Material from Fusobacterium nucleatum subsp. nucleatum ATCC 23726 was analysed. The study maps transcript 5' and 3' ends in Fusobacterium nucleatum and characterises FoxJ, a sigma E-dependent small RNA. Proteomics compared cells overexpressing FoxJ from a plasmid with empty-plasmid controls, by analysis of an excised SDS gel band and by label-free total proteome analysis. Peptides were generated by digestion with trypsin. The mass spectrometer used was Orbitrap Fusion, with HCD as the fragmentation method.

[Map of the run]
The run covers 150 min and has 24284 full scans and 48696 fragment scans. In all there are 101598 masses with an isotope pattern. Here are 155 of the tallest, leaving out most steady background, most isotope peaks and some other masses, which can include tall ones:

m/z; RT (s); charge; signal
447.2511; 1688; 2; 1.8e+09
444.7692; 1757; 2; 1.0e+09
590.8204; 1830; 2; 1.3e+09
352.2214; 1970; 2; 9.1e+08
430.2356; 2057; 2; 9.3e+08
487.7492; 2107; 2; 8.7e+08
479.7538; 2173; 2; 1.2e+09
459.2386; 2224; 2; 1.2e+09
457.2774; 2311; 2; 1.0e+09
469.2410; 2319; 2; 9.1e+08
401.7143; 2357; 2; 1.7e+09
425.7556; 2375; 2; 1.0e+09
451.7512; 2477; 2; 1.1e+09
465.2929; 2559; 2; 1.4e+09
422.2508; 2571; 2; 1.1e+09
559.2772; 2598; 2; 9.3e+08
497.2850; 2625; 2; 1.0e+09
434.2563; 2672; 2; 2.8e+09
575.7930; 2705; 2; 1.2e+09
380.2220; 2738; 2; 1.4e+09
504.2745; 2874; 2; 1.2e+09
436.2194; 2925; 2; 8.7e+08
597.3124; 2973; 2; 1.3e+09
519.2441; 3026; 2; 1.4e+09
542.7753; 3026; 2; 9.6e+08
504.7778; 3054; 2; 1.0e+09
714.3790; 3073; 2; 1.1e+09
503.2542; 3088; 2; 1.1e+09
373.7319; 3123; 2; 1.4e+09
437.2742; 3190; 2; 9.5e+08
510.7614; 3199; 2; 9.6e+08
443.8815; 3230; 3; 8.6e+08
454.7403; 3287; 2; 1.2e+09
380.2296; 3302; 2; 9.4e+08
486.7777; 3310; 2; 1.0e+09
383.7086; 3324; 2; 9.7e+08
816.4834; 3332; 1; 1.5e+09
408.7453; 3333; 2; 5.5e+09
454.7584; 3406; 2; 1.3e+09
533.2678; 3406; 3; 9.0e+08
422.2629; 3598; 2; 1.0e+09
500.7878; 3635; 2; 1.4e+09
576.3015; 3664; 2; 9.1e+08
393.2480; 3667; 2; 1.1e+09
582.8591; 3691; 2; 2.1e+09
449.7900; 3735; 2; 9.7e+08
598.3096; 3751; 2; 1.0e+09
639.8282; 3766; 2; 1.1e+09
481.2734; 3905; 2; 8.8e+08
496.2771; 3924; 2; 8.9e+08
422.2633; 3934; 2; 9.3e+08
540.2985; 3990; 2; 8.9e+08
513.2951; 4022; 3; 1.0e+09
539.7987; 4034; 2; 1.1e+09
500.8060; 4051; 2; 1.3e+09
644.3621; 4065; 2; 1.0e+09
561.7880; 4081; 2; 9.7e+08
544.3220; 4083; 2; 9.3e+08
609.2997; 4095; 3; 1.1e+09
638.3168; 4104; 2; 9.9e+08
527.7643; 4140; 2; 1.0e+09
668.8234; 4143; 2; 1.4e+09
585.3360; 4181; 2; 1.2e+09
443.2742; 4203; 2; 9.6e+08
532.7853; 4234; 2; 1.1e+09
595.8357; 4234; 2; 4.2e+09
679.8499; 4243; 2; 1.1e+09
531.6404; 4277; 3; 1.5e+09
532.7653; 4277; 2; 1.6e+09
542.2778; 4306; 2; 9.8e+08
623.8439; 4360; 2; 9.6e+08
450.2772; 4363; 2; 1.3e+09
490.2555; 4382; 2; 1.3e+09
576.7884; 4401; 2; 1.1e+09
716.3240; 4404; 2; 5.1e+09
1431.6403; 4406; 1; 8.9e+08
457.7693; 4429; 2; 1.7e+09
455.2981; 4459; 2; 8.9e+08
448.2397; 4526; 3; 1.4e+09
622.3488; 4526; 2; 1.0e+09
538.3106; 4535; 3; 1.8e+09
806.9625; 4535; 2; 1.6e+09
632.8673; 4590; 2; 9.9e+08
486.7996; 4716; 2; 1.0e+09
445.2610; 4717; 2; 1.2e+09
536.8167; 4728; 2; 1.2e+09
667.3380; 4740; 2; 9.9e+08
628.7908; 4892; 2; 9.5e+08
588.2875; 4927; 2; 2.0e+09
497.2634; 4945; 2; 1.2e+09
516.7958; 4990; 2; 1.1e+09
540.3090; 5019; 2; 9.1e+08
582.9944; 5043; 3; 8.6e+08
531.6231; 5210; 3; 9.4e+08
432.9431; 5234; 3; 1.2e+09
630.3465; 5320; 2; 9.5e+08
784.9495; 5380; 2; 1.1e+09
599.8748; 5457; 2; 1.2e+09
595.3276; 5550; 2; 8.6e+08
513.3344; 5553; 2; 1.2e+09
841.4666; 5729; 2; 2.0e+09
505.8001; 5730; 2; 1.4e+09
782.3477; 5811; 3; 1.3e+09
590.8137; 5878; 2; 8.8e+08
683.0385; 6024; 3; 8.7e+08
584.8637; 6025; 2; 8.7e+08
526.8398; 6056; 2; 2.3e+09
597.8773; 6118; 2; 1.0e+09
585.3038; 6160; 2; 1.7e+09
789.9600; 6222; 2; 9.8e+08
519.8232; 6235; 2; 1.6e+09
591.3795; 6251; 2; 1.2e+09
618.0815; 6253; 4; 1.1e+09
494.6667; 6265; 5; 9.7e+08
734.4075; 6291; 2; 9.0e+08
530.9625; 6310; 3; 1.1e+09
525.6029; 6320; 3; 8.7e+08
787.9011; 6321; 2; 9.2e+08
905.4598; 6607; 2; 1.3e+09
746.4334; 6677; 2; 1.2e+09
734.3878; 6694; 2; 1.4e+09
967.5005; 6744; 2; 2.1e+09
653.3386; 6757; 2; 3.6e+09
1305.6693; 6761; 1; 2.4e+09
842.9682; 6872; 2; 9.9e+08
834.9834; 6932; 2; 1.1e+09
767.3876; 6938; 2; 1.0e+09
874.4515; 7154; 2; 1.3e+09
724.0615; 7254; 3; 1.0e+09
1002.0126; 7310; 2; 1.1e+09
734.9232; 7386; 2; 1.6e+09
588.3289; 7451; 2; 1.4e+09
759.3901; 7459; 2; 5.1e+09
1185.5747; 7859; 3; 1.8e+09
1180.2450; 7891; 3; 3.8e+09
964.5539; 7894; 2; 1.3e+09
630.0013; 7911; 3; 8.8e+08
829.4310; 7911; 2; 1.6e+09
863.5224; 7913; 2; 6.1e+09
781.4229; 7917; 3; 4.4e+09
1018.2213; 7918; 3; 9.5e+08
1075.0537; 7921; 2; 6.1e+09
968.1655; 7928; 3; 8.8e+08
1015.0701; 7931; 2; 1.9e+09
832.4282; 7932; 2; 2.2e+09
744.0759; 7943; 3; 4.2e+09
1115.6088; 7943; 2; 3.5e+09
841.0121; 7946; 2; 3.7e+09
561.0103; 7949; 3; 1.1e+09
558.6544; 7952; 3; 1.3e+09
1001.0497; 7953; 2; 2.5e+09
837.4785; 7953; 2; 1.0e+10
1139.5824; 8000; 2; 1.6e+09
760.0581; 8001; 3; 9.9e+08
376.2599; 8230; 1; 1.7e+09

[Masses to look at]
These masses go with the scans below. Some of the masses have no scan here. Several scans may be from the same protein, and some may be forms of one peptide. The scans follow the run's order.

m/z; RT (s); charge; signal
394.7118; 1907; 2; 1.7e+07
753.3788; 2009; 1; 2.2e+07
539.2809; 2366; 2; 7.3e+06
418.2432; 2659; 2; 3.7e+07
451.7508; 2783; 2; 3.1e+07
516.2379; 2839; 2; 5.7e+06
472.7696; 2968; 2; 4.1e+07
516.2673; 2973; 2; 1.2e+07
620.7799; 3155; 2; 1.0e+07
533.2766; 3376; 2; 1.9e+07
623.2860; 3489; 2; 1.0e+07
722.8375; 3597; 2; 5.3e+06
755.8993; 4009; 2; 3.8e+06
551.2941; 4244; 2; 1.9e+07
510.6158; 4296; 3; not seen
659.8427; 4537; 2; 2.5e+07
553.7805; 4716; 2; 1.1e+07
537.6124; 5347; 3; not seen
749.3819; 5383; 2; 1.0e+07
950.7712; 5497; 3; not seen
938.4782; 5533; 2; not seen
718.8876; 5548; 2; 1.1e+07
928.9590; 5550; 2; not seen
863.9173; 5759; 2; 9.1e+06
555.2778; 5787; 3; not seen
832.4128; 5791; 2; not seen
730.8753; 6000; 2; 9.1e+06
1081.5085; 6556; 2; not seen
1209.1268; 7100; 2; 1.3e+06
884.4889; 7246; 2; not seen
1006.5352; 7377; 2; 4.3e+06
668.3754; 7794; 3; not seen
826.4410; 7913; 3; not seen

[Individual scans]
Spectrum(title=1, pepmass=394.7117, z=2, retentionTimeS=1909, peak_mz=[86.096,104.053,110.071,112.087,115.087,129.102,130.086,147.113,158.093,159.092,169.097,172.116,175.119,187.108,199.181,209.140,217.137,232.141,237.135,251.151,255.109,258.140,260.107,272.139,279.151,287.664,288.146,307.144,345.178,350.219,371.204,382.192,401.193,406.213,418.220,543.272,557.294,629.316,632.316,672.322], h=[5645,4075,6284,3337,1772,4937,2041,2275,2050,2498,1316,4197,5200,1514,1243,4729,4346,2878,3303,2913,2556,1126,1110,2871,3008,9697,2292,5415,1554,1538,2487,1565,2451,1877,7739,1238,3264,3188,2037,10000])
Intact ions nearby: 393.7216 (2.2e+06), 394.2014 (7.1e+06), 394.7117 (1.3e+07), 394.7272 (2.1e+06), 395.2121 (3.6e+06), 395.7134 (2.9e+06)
Proposed peptide: unidentified

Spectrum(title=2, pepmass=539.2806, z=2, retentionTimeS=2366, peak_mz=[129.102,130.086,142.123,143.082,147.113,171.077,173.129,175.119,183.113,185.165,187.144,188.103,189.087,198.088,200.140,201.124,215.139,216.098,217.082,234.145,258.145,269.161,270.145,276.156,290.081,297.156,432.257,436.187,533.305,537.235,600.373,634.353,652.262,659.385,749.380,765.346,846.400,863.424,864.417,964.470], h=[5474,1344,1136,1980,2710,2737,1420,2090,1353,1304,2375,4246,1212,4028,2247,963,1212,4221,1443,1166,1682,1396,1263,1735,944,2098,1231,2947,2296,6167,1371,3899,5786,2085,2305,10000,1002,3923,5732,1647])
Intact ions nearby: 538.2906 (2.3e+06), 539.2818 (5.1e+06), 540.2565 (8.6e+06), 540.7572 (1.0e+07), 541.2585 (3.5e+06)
Proposed peptide: LTNDTTSLGR
Posterior probability: 0.99
Other candidates: none in contention
Fragment annotation:
175.119 y1
432.257 y4
533.305 y5
634.353 y6
749.380 y7
863.424 y8
964.470 y9
215.139 b2
846.400 y8-NH3
187.144 a2
258.145 int. SLG
Probably mixed in: NTVLDTC[Carbamidomethyl]EK/2 at m/z 540.26, with y1 147.113, b2 216.098, y2 276.156, y3 436.187, y4 537.235, y5 652.262, y6 765.346, y7 864.417

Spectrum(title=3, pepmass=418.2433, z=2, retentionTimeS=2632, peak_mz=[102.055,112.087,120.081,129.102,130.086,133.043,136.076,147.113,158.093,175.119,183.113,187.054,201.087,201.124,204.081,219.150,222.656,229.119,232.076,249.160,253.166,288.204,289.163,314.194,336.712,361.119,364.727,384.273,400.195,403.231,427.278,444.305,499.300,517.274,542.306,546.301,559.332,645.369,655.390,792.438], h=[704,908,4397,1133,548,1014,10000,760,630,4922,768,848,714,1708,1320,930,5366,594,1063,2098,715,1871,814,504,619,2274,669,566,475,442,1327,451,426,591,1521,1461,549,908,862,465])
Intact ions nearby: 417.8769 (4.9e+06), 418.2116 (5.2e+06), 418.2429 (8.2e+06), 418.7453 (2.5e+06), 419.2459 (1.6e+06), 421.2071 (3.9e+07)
Proposed peptide: not identified

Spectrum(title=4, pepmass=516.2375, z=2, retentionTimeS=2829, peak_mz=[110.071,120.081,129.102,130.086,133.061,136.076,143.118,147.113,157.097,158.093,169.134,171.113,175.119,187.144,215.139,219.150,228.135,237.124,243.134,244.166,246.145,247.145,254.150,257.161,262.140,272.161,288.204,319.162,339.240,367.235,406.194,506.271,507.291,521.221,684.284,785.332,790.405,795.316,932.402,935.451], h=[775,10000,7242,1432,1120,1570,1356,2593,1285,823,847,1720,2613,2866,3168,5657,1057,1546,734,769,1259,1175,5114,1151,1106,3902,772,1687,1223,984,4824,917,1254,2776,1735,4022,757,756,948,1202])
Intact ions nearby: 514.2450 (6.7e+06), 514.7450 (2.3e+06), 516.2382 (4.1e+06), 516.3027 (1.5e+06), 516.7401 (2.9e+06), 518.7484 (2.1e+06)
Proposed peptide: VFTYDSGDK
Posterior probability: 0.99
Other candidates: none in contention
Fragment annotation:
147.113 y1
262.140 y2
319.162 y3
406.194 y4
521.221 y5
684.284 y6
785.332 y7
932.402 y8
247.145 b2
129.102 y1-H2O
130.086 y1-NH3
219.150 a2
120.081 imm F
136.076 imm Y

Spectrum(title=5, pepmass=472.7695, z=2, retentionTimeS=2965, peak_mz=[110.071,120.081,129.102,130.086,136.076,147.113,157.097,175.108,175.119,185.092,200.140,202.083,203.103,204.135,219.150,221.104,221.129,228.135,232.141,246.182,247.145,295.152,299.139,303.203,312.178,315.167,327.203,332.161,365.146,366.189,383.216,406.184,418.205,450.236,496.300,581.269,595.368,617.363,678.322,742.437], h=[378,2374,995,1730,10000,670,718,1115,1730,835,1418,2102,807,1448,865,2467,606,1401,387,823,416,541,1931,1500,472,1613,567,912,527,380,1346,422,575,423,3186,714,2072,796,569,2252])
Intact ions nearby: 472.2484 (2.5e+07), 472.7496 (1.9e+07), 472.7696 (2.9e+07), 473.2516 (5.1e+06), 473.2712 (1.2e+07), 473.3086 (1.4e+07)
Proposed peptide: TTFVIAHR
Posterior probability: 0.99
Other candidates: none in contention
Fragment annotation:
175.119 y1
312.178 y2
383.216 y3
496.300 y4
595.368 y5
742.437 y6
203.103 b2
295.152 y2-NH3
366.189 y3-NH3
185.092 b2-H2O
332.161 b3-H2O
175.108 a2
110.071 imm H
120.081 imm F

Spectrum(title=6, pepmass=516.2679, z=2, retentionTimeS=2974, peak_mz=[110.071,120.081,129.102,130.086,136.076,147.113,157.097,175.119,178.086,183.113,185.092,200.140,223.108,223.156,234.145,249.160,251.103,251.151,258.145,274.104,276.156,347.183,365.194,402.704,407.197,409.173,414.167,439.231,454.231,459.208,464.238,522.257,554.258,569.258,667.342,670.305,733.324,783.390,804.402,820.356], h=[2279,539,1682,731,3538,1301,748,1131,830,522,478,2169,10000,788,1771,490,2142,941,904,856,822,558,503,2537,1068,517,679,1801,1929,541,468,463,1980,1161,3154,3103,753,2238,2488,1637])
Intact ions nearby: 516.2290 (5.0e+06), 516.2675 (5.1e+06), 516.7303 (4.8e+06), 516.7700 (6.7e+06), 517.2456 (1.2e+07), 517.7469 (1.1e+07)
Proposed peptide: NIHLDTYR
Posterior probability: 0.99
Other candidates: none in contention
Fragment annotation:
175.119 y1
439.231 y3
554.258 y4
667.342 y5
804.402 y6
402.704 y6++
365.194 b3
347.183 b3-H2O
200.140 a2
110.071 imm H
136.076 imm Y

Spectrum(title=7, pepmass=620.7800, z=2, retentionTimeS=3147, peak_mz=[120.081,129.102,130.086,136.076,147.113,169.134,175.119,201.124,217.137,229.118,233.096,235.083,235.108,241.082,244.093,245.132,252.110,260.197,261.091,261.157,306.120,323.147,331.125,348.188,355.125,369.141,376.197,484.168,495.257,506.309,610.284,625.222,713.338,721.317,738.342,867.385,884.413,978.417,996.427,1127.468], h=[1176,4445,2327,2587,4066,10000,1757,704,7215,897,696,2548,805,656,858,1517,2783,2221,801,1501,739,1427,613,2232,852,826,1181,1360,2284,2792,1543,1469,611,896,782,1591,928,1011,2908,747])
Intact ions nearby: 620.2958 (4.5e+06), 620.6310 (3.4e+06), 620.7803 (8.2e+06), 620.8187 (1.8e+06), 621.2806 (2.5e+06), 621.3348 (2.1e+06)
Proposed peptide: LMEEQDFSNK
Posterior probability: 0.99
Other candidates: none in contention
Fragment annotation:
147.113 y1
261.157 y2
348.188 y3
495.257 y4
610.284 y5
738.342 y6
867.385 y7
996.427 y8
1127.468 y9
245.132 b2
129.102 y1-H2O
130.086 y1-NH3
721.317 y6-NH3
978.417 y8-H2O
217.137 a2
233.096 int. ME-CO
235.108 int. FS
244.093 int. QD
261.091 int. ME
120.081 imm F

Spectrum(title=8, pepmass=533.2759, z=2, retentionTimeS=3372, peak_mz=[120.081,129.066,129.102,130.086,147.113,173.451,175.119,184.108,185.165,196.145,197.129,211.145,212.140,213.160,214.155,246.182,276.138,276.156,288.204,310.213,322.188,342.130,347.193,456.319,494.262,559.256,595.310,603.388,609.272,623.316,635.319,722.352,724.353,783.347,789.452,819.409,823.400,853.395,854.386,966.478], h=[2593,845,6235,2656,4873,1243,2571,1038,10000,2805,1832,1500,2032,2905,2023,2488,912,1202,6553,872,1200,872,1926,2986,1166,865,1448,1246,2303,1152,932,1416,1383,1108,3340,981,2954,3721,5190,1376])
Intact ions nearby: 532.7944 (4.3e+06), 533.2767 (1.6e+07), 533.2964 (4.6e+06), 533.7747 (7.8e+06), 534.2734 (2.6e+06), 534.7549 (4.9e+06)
Proposed peptide: VLEETFAEK
Posterior probability: 0.99
Other candidates: none in contention
Fragment annotation:
147.113 y1
276.156 y2
347.193 y3
494.262 y4
595.310 y5
724.353 y6
853.395 y7
966.478 y8
213.160 b2
129.102 y1-H2O
130.086 y1-NH3
185.165 a2
120.081 imm F
Probably mixed in: M[Oxidation]KGEFPLVK/2 at m/z 532.79, with y2 246.182, b2 276.138, y4 456.319, y5 603.388, b5 609.272, y7 789.452, b7 819.409

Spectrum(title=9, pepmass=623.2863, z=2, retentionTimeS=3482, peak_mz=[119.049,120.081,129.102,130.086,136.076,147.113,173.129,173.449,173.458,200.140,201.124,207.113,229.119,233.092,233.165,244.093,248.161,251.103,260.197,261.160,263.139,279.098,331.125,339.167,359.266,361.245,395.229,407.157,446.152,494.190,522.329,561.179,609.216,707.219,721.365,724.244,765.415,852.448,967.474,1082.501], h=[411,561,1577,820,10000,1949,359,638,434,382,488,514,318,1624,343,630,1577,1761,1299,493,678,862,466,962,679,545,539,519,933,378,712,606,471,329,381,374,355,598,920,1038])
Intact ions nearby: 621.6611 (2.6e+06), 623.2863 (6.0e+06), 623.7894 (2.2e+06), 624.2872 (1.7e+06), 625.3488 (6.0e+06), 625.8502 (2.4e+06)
Proposed peptide: YDDSNEYVLK
Posterior probability: 0.99
Other candidates: none in contention
Fragment annotation:
147.113 y1
260.197 y2
359.266 y3
522.329 y4
765.415 y6
852.448 y7
967.474 y8
1082.501 y9
279.098 b2
724.244 b6
129.102 y1-H2O
130.086 y1-NH3
707.219 b6-NH3
251.103 a2
244.093 int. NE
263.139 int. YV
331.125 int. SNE
407.157 int. NEY
446.152 int. DSNE
494.190 int. SNEY
136.076 imm Y

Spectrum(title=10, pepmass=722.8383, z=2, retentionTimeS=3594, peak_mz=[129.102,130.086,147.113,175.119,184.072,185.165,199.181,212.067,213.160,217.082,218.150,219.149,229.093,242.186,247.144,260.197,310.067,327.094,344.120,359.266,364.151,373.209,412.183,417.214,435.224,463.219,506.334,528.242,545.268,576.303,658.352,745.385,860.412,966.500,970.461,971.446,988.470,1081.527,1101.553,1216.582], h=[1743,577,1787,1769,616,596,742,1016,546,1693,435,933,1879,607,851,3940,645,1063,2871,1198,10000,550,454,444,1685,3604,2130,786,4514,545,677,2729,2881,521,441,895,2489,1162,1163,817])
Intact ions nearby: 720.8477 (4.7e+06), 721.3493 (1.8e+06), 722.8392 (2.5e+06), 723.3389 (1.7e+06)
Proposed peptide: NNDLQDSLPSADR
Posterior probability: 0.99
Other candidates: none in contention
Fragment annotation:
175.119 y1
545.268 y5
658.352 y6
745.385 y7
860.412 y8
988.470 y9
1101.553 y10
1216.582 y11
229.093 b2
344.120 b3
528.242 y5-NH3
970.461 y9-H2O
971.446 y9-NH3
212.067 b2-NH3
327.094 b3-NH3

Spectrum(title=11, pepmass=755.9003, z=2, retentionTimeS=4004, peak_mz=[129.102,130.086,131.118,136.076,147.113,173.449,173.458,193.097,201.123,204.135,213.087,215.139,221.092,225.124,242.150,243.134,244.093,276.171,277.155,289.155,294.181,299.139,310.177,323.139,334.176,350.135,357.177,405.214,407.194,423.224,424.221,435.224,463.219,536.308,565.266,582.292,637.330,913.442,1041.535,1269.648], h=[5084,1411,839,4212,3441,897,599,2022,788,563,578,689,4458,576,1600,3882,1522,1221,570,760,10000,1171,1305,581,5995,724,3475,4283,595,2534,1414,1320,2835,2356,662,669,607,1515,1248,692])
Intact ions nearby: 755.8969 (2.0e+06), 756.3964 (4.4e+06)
Proposed peptide: IQDIKFENVNYK
Posterior probability: 0.99
Other candidates: none in contention
Fragment annotation:
147.113 y1
310.177 y2
424.221 y3
637.330 y5
913.442 y7
1041.535 y8
1269.648 y10
242.150 b2
357.177 b3
129.102 y1-H2O
130.086 y1-NH3
407.194 y3-NH3
225.124 b2-NH3
405.214 int. KFE
136.076 imm Y

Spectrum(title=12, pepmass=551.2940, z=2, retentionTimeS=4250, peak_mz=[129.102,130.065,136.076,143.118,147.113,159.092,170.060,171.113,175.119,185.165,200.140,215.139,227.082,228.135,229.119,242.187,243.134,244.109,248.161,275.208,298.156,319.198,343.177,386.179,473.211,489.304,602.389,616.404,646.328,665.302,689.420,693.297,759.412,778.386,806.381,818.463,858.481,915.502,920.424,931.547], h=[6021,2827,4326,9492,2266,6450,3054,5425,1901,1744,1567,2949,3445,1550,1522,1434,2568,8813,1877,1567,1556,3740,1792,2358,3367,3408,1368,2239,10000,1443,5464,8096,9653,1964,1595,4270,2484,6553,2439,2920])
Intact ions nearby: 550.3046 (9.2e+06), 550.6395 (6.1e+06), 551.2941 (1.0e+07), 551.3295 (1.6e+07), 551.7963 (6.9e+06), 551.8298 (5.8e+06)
Proposed peptide: WGVLGNSNVR
Posterior probability: 0.99
Other candidates: none in contention
Fragment annotation:
175.119 y1
646.328 y6
759.412 y7
858.481 y8
915.502 y9
244.109 b2
343.177 b3
159.092 imm W
Probably mixed in: RNDSYGLNIVELKK/3 at m/z 550.31, with y1 147.113, y2 275.208, b3 386.179, b4 473.211, y5 616.404, b6 693.297, b7 806.381, b8 920.424

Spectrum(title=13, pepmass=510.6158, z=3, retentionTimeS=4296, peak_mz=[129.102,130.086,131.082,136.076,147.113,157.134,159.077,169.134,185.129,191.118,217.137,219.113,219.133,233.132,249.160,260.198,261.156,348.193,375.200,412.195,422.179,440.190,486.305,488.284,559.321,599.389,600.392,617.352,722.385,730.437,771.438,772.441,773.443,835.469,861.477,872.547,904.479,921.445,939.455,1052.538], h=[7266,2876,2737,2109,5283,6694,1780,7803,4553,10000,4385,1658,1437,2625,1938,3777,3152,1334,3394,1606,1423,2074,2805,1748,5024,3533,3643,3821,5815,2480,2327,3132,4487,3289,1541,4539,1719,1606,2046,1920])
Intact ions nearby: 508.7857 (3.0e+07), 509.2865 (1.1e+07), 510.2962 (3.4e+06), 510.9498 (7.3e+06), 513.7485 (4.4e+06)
Proposed peptide: AFGTGSHPTTSLLLK
Posterior probability: 0.90
Other candidates: none in contention
Fragment annotation:
147.113 y1
260.198 y2
872.547 y8
219.113 b2
129.102 y1-H2O
130.086 y1-NH3
191.118 a2
Probably mixed in: ALLYAINGGK/2 at m/z 510.30, with b2 185.129, y3 261.156, y4 375.200, y5 488.284, y6 559.321, y7 722.385, y8 835.469

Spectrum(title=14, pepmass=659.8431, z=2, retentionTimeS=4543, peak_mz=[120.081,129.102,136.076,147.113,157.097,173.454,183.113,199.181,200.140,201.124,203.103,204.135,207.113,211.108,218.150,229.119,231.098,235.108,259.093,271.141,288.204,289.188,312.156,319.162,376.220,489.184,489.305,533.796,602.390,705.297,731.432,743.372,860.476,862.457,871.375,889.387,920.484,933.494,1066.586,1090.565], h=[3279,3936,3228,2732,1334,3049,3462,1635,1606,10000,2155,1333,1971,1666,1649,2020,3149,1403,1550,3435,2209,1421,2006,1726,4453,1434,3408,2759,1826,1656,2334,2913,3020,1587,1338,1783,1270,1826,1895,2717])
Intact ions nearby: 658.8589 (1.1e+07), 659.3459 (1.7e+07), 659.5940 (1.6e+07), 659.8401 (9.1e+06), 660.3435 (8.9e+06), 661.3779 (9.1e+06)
Proposed peptide: EVTEEEIISAAK
Posterior probability: 0.99
Other candidates: none in contention
Fragment annotation:
147.113 y1
218.150 y2
289.188 y3
376.220 y4
489.305 y5
602.390 y6
731.432 y7
860.476 y8
1090.565 y10
229.119 b2
129.102 y1-H2O
200.140 y2-H2O
211.108 b2-H2O
312.156 b3-H2O
201.124 a2
489.184 int. TEEE

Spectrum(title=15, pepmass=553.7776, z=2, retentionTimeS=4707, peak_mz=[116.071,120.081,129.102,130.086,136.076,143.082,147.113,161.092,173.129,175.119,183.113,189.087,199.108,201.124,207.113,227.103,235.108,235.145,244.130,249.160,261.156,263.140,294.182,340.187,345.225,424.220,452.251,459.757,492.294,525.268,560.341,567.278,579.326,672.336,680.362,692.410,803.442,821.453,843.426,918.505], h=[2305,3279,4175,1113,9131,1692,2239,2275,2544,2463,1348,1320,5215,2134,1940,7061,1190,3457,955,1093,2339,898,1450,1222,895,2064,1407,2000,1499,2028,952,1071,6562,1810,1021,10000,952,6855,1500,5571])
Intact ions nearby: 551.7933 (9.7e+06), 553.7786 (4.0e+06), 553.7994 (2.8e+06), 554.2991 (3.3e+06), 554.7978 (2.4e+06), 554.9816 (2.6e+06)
Proposed peptide: LSSFFTYNK
Posterior probability: 0.99
Other candidates: none in contention
Fragment annotation:
147.113 y1
261.156 y2
424.220 y3
525.268 y4
263.140 y4++
672.336 y5
201.124 b2
129.102 y1-H2O
130.086 y1-NH3
244.130 y2-NH3
183.113 b2-H2O
173.129 a2
120.081 imm F
136.076 imm Y

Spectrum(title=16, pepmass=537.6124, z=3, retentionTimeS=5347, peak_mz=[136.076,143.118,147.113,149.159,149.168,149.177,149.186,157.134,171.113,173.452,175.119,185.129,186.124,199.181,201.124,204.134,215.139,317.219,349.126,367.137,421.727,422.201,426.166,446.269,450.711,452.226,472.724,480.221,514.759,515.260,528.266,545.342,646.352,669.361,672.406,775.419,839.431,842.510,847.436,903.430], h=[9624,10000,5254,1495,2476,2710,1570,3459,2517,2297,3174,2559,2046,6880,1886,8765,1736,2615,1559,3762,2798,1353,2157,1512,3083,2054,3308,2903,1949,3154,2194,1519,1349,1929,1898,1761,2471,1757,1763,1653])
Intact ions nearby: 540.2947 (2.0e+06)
Proposed peptide: IIDNHIDFYYIGK
Posterior probability: 0.90
Other candidates: none in contention
Fragment annotation:
147.113 y1
204.134 y2
317.219 y3
186.124 y2-H2O
199.181 a2
367.137 int. DNH
426.166 int. DFY
480.221 int. IDNH
136.076 imm Y

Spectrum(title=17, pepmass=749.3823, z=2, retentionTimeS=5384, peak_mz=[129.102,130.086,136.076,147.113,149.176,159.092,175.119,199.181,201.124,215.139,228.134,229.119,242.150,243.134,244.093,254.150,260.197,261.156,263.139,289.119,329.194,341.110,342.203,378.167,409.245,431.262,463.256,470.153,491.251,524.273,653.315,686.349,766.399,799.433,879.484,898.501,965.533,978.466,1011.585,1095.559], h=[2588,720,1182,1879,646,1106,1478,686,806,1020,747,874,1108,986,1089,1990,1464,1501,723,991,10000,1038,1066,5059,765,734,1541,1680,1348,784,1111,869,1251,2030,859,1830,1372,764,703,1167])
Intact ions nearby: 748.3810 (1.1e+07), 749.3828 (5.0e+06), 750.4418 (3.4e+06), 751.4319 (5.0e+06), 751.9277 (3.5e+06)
Proposed peptide: QDNELVIELDPGR
Posterior probability: 0.99
Other candidates: none in contention
Fragment annotation:
175.119 y1
329.194 y3
686.349 y6
799.433 y7
898.501 y8
1011.585 y9
244.093 b2
341.110 b3-NH3
470.153 b4-NH3
342.203 int. ELV

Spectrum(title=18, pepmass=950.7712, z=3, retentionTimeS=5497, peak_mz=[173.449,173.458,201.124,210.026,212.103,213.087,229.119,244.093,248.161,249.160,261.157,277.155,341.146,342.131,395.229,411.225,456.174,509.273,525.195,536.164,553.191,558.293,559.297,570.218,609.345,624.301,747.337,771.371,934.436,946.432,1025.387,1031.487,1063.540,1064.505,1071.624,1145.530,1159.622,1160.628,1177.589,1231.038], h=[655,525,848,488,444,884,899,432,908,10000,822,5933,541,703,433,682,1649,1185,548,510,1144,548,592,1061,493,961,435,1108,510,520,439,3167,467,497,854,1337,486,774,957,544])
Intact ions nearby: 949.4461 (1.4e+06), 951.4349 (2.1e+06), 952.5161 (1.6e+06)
Proposed peptide: YIIPDENNPNEDYKNPYFDNFTK
Posterior probability: 0.99
Other candidates: none in contention
Fragment annotation:
248.161 y2
395.229 y3
509.273 y4
624.301 y5
771.371 y6
934.436 y7
1031.487 y8
1145.530 y9
946.432 y15++
1231.038 y20++
277.155 b2
249.160 a2
212.103 int. NP
213.087 int. PD
244.093 int. EN
341.146 int. PNE
342.131 int. PDE
456.174 int. PDEN
570.218 int. PDENN
747.337 int. PNEDYK

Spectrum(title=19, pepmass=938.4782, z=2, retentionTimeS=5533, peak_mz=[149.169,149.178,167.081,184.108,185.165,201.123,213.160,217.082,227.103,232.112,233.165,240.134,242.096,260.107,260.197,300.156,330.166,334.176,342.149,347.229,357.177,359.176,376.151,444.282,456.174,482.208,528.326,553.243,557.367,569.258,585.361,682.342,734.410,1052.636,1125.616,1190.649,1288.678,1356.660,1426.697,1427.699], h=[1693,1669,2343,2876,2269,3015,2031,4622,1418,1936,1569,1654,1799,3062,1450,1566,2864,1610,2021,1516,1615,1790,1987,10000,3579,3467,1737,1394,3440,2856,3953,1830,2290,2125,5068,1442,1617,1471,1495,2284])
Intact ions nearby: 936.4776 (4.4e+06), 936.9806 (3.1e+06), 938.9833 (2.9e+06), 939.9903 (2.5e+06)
Proposed peptide: QMVGTAYPDNEILPSLK
Posterior probability: 0.99
Other candidates: none in contention
Fragment annotation:
260.197 y2
347.229 y3
444.282 y4
557.367 y5
1125.616 y10
1288.678 y11
260.107 b2
359.176 b3
242.096 b2-H2O
342.149 b3-NH3
232.112 a2
357.177 int. NEI
376.151 int. YPD
456.174 int. PDNE
569.258 int. PDNEI
682.342 int. PDNEIL

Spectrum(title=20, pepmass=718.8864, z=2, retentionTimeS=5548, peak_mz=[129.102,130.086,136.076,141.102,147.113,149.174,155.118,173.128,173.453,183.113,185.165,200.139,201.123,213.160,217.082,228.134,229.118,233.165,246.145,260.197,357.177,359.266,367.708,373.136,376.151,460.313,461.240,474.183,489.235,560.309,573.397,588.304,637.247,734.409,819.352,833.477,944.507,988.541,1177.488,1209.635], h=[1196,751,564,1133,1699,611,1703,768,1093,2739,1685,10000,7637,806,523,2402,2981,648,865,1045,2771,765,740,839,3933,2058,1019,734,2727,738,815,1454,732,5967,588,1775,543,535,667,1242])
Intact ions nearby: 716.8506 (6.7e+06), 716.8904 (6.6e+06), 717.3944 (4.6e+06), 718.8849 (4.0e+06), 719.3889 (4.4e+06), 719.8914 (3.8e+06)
Proposed peptide: NITDEQYISILK
Posterior probability: 0.90
Other candidates: none in contention
Fragment annotation:
147.113 y1
260.197 y2
460.313 y4
573.397 y5
1209.635 y10
228.134 b2
129.102 y1-H2O
130.086 y1-NH3
200.139 a2
373.136 int. DEQ
474.183 int. TDEQ
136.076 imm Y

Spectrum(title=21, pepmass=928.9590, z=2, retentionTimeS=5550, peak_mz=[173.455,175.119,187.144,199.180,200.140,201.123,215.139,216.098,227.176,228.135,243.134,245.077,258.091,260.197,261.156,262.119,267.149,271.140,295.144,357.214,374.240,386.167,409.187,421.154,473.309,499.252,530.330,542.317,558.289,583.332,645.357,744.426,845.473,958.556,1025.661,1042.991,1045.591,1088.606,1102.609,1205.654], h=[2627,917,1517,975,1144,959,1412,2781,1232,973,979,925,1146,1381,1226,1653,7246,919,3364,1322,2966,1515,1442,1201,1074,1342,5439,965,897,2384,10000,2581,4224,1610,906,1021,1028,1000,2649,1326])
Proposed peptide: FFNTDEGSITVN[Deamidated]GVNIK picked at isotope +1
Posterior probability: 0.75
Other candidates: none in contention
Fragment annotation:
260.197 y2
374.240 y3
473.309 y4
530.330 y5
645.357 y6
744.426 y7
845.473 y8
958.556 y9
1045.591 y10
1102.609 y11
295.144 b2
409.187 b3
357.214 y3-NH3
267.149 a2
187.144 int. IT-CO
200.140 int. NI-CO
201.123 int. SI
215.139 int. IT
216.098 int. NT
228.135 int. NI
245.077 int. DE
262.119 int. FN
271.140 int. GVN
386.167 int. N[Deamidated]GVN

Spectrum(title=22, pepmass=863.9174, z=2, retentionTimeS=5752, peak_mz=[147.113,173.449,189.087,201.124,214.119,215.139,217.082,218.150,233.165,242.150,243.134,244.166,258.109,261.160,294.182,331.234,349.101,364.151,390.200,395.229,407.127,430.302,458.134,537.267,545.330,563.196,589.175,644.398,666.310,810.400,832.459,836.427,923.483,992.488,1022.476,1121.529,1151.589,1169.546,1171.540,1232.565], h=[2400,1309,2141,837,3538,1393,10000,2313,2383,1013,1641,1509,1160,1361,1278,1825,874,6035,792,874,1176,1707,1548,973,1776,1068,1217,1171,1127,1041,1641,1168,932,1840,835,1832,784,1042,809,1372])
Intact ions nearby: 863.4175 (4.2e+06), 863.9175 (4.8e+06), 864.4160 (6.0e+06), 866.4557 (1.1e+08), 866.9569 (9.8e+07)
Proposed peptide: IETDVFGEAVEFNEK
Posterior probability: 0.90
Other candidates: none in contention
Fragment annotation:
147.113 y1
390.200 y3
537.267 y4
666.310 y5
1022.476 y9
1169.546 y10
243.134 b2
215.139 a2
Probably mixed in: SEFLQEC[Carbamidomethyl]GMVDVIAK/2 at m/z 863.42, with b2 217.082, y2 218.150, y3 331.234, b3 364.151, y4 430.302, y5 545.330, y6 644.398, y8 832.459, y9 992.488, y10 1121.529

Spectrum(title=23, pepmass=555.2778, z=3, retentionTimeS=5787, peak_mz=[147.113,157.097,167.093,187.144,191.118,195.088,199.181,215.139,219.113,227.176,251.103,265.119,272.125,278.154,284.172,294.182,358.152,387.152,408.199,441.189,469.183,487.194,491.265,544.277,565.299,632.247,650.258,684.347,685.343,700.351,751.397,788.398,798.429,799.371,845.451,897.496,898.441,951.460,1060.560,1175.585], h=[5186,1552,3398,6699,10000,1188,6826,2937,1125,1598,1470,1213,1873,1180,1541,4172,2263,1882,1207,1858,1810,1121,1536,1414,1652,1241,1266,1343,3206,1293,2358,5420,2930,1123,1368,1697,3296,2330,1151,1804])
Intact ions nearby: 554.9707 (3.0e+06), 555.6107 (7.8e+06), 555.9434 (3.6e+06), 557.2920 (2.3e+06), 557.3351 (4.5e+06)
Proposed peptide: LLEYGHYPFSYFK
Posterior probability: 0.99
Other candidates: none in contention
Fragment annotation:
147.113 y1
294.182 y2
544.277 y4
788.398 y6
951.460 y7
227.176 b2
199.181 a2
358.152 int. YGH
487.194 int. EYGH

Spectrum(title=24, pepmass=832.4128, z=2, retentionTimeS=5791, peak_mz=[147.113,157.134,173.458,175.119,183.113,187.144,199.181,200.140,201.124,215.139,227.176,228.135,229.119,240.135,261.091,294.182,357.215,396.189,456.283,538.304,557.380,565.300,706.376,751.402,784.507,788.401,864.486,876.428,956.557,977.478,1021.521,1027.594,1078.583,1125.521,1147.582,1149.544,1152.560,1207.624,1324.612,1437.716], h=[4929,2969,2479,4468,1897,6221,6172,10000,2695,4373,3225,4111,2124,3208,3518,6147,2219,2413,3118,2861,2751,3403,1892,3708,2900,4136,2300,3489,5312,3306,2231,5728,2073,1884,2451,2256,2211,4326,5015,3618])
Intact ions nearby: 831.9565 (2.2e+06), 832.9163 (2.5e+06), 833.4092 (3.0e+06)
The same neutral mass as scan 23, in a different charge state and at about the same time. The peaks in common include scan 23's b2, y1, y2 and y6.
Proposed peptide: LLEYGHYPFSYFK
Posterior probability: 0.90
Other candidates: none in contention
Fragment annotation:
147.113 y1
294.182 y2
788.401 y6
227.176 b2
876.428 b7
199.181 a2
Probably mixed in: NIIGDMTVDETLTSR/2 at m/z 832.91, with y1 175.119, b2 228.135, y6 706.376, y9 1021.521, y10 1152.560, y12 1324.612

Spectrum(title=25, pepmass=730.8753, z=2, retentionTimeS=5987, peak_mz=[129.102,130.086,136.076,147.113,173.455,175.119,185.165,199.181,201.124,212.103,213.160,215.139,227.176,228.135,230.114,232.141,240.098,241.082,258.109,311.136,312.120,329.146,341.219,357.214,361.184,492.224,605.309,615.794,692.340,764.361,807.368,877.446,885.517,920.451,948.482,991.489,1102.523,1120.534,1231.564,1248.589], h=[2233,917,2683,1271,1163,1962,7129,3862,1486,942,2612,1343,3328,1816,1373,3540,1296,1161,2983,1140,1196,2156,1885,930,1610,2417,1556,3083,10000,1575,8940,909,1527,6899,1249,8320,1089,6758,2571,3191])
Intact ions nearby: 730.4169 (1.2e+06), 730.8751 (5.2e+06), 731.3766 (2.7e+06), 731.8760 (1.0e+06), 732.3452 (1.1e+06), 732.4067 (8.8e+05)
Proposed peptide: LVQEALDSLMEGR
Posterior probability: 0.99
Other candidates: none in contention
Fragment annotation:
175.119 y1
232.141 y2
361.184 y3
492.224 y4
605.309 y5
692.340 y6
807.368 y7
920.451 y8
991.489 y9
1120.534 y10
1248.589 y11
213.160 b2
341.219 b3
1102.523 y10-H2O
1231.564 y11-NH3
615.794 y11-H2O++
185.165 a2
201.124 int. SL
228.135 int. VQ
230.114 int. QE-CO
240.098 int. QE-H2O
258.109 int. QE
311.136 int. QEA-H2O
329.146 int. QEA

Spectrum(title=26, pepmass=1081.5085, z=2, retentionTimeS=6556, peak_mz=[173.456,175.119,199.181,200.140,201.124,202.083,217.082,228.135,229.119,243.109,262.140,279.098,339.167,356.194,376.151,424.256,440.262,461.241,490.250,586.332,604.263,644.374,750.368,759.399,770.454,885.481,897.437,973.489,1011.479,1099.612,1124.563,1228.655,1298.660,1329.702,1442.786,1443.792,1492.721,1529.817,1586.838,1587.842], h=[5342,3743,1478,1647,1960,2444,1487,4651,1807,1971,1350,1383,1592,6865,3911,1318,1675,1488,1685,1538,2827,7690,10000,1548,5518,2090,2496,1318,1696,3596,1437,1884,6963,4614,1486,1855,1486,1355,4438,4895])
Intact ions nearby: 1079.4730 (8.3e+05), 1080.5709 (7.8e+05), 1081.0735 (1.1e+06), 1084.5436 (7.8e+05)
Proposed peptide: NSTDYDIEVINFPYDIDK picked at isotope +1
Posterior probability: 0.90
Other candidates: none in contention
Fragment annotation:
262.140 y2
490.250 y4
750.368 y6
897.437 y7
1011.479 y8
1124.563 y9
202.083 b2

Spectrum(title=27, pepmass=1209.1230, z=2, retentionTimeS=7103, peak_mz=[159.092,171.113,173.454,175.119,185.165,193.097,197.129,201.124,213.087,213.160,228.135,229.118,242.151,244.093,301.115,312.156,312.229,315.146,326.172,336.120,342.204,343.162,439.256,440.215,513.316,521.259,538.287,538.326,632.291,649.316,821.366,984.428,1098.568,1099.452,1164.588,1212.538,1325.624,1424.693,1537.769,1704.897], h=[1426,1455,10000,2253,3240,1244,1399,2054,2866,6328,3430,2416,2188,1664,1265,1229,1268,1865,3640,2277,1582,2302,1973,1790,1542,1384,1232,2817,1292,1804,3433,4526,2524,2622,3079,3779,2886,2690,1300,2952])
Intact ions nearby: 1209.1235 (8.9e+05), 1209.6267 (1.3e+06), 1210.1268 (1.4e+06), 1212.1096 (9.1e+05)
Proposed peptide: VLVENPDIIVIIDYGDQSAESK
Posterior probability: 0.99
Other candidates: none in contention
Fragment annotation:
521.259 y5
649.316 y6
821.366 y8
984.428 y9
1099.452 y10
1212.538 y11
1325.624 y12
1424.693 y13
1537.769 y14
213.160 b2
312.229 b3
632.291 y6-NH3
538.287 b5-NH3
185.165 a2
301.115 int. GDQ
326.172 int. PDI
336.120 int. DYG
342.204 int. LVE
343.162 int. VEN
439.256 int. PDII
440.215 int. VENP
538.326 int. PDIIV

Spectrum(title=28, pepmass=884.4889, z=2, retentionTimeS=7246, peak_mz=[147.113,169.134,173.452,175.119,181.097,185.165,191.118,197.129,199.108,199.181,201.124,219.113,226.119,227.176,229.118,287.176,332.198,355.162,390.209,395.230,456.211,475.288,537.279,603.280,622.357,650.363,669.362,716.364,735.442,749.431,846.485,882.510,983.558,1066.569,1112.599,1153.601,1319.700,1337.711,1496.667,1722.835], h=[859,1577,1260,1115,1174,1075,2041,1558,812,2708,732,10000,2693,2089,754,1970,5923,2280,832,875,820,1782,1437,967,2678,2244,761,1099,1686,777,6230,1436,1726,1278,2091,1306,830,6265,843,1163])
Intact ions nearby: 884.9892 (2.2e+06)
Proposed peptide: FAIVPQETFLFGGTIK
Posterior probability: 0.99
Other candidates: none in contention
Fragment annotation:
147.113 y1
475.288 y5
622.357 y6
735.442 y7
882.510 y8
983.558 y9
1112.599 y10
1337.711 y12
669.362 y12++
219.113 b2
332.198 b3
1319.700 y12-H2O
191.118 a2
169.134 int. VP-CO
197.129 int. VP
226.119 int. PQ
355.162 int. PQE
456.211 int. PQET
603.280 int. PQETF
716.364 int. PQETFL

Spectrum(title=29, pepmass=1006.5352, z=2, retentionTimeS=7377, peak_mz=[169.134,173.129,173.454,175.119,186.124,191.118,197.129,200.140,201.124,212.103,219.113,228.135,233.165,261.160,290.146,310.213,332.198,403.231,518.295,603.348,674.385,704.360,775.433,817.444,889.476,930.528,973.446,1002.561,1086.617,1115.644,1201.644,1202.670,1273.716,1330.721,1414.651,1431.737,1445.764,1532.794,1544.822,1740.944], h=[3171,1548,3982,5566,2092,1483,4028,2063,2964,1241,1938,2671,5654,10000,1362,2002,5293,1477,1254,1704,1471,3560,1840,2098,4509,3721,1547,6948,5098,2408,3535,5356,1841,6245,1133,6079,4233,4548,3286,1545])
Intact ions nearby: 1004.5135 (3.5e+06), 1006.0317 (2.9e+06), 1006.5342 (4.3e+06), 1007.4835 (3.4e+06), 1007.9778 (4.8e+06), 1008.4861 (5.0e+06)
Proposed peptide: IFAFSN[Deamidated]GASILNTASIIDR picked at isotope +1
Posterior probability: 0.90
Other candidates: none in contention
Fragment annotation:
175.119 y1
290.146 y2
403.231 y3
603.348 y5
674.385 y6
775.433 y7
889.476 y8
1002.561 y9
1115.644 y10
1202.670 y11
1273.716 y12
1445.764 y14
1532.794 y15
261.160 b2
332.198 b3
233.165 a2
173.129 int. SI-CO
191.118 int. FA-CO
200.140 int. LN-CO
201.124 int. SI
219.113 int. FA
228.135 int. LN

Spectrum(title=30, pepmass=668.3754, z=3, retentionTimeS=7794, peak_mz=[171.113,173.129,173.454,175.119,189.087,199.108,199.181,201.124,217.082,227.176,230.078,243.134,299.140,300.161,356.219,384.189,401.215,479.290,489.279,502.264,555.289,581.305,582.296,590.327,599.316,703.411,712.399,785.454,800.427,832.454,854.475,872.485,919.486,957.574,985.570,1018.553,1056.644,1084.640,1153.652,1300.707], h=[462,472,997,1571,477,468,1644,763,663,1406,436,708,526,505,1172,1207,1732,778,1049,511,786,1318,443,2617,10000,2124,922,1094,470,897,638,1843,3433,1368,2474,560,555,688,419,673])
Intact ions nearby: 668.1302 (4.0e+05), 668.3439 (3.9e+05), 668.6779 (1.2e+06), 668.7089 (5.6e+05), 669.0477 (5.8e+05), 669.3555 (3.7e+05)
Proposed peptide: LSSLRLDSLVSELTNLSR
Posterior probability: 0.99
Other candidates: none in contention
Fragment annotation:
175.119 y1
489.279 y4
590.327 y5
703.411 y6
832.454 y7
919.486 y8
1018.553 y9
201.124 b2
785.454 b7
872.485 b8
985.570 b9
1084.640 b10
1300.707 b12
854.475 b8-H2O
1153.652 b11-H2O
173.129 a2
957.574 a9
1056.644 a10
189.087 int. SE-CO
217.082 int. SE
243.134 int. EL
Probably mixed in: ILELMEAVDNYIPTPER/3 at m/z 668.34, with b2 227.176, b3 356.219, y3 401.215, y4 502.264, y5 599.316, y6 712.399, b7 800.427

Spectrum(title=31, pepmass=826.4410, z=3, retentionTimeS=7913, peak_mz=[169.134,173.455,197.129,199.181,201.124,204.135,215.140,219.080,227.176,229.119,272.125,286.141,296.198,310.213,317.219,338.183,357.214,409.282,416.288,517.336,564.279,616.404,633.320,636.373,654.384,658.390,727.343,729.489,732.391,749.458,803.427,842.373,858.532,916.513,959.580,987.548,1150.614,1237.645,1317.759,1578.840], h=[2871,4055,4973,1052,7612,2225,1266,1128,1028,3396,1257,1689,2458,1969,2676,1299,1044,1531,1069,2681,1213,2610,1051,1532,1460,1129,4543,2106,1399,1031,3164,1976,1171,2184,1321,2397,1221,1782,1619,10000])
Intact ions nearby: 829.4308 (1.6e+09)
Proposed peptide: no confident match

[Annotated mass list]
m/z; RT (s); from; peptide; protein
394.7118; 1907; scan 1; no label; -
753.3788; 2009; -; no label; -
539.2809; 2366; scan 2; LTNDTTSLGR; lmrA
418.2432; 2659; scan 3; no label; -
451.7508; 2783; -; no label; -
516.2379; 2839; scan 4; VFTYDSGDK; hmuT2
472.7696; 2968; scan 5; TTFVIAHR; lmrA
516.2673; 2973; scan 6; NIHLDTYR; lmrA
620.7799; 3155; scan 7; LMEEQDFSNK; prmA
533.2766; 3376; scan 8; VLEETFAEK; prmA
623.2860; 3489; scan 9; YDDSNEYVLK; lmrA
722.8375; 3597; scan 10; NNDLQDSLPSADR; lmrA
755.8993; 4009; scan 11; IQDIKFENVNYK; lmrA
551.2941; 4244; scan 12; WGVLGNSNVR; Heptosyltransferase (D5RFS8)
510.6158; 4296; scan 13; AFGTGSHPTTSLLLK; prmA
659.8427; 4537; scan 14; EVTEEEIISAAK; lmrA
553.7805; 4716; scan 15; LSSFFTYNK; Heptosyltransferase (D5RFS8)
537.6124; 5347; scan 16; IIDNHIDFYYIGK; DUF452 domain-containing protein (D5RDM4)
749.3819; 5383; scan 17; QDNELVIELDPGR; prmA
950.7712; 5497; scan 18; YIIPDENNPNEDYKNPYFDNFTK; Heptosyltransferase (D5RFS8)
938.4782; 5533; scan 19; QMVGTAYPDNEILPSLK; hmuT2
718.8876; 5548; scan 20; NITDEQYISILK; Heptosyltransferase (D5RFS8)
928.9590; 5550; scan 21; FFNTDEGSITVN[Deamidated]GVNIK picked at isotope +1 (uncertain); lmrA, if the peptide is right
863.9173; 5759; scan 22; IETDVFGEAVEFNEK; lmrA
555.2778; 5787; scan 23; LLEYGHYPFSYFK; DUF452 domain-containing protein (D5RDM4)
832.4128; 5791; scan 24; LLEYGHYPFSYFK; DUF452 domain-containing protein (D5RDM4)
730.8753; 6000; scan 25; LVQEALDSLMEGR; lmrA
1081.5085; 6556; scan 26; NSTDYDIEVINFPYDIDK picked at isotope +1; DUF452 domain-containing protein (D5RDM4)
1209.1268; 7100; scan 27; VLVENPDIIVIIDYGDQSAESK; hmuT2
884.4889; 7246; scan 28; FAIVPQETFLFGGTIK; lmrA
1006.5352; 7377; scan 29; IFAFSN[Deamidated]GASILNTASIIDR picked at isotope +1; Heptosyltransferase (D5RFS8)
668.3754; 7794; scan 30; LSSLRLDSLVSELTNLSR; S4 domain protein (D5RC55)
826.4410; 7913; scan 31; no label; -

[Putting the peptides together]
- Scans 2, 5, 6, 9, 10, 11, 14, 22, 25 and 28: 10 peptides of ABC transporter, ATP-binding protein (lmrA, D5RAK7). These scans cover residues 126-135, 303-315, 324-360, 409-416, 419-434, 442-453 and 517-537 of its 583 residues. Scan 21 may belong here too.
- Scans 4, 19 and 27: 3 peptides of Periplasmic binding protein (hmuT2, D5REC5). These scans cover residues 42-58, 166-174 and 213-234 of its 286 residues.
- Scans 7, 8, 13 and 17: 4 peptides of Ribosomal protein L11 methyltransferase (prmA, Q8R6G7). These scans cover residues 80-88 and 138-175 of its 312 residues.
- Scans 12, 15, 18, 20 and 29: 5 peptides of Heptosyltransferase (HMPREF0397_2063, D5RFS8). These scans cover residues 108-116, 191-202, 237-255 and 292-324 of its 339 residues.
- Scans 16, 23, 24 and 26: 3 peptides of DUF452 domain-containing protein (HMPREF0397_1309, D5RDM4). These scans cover residues 22-39, 141-153 and 176-188 of its 196 residues.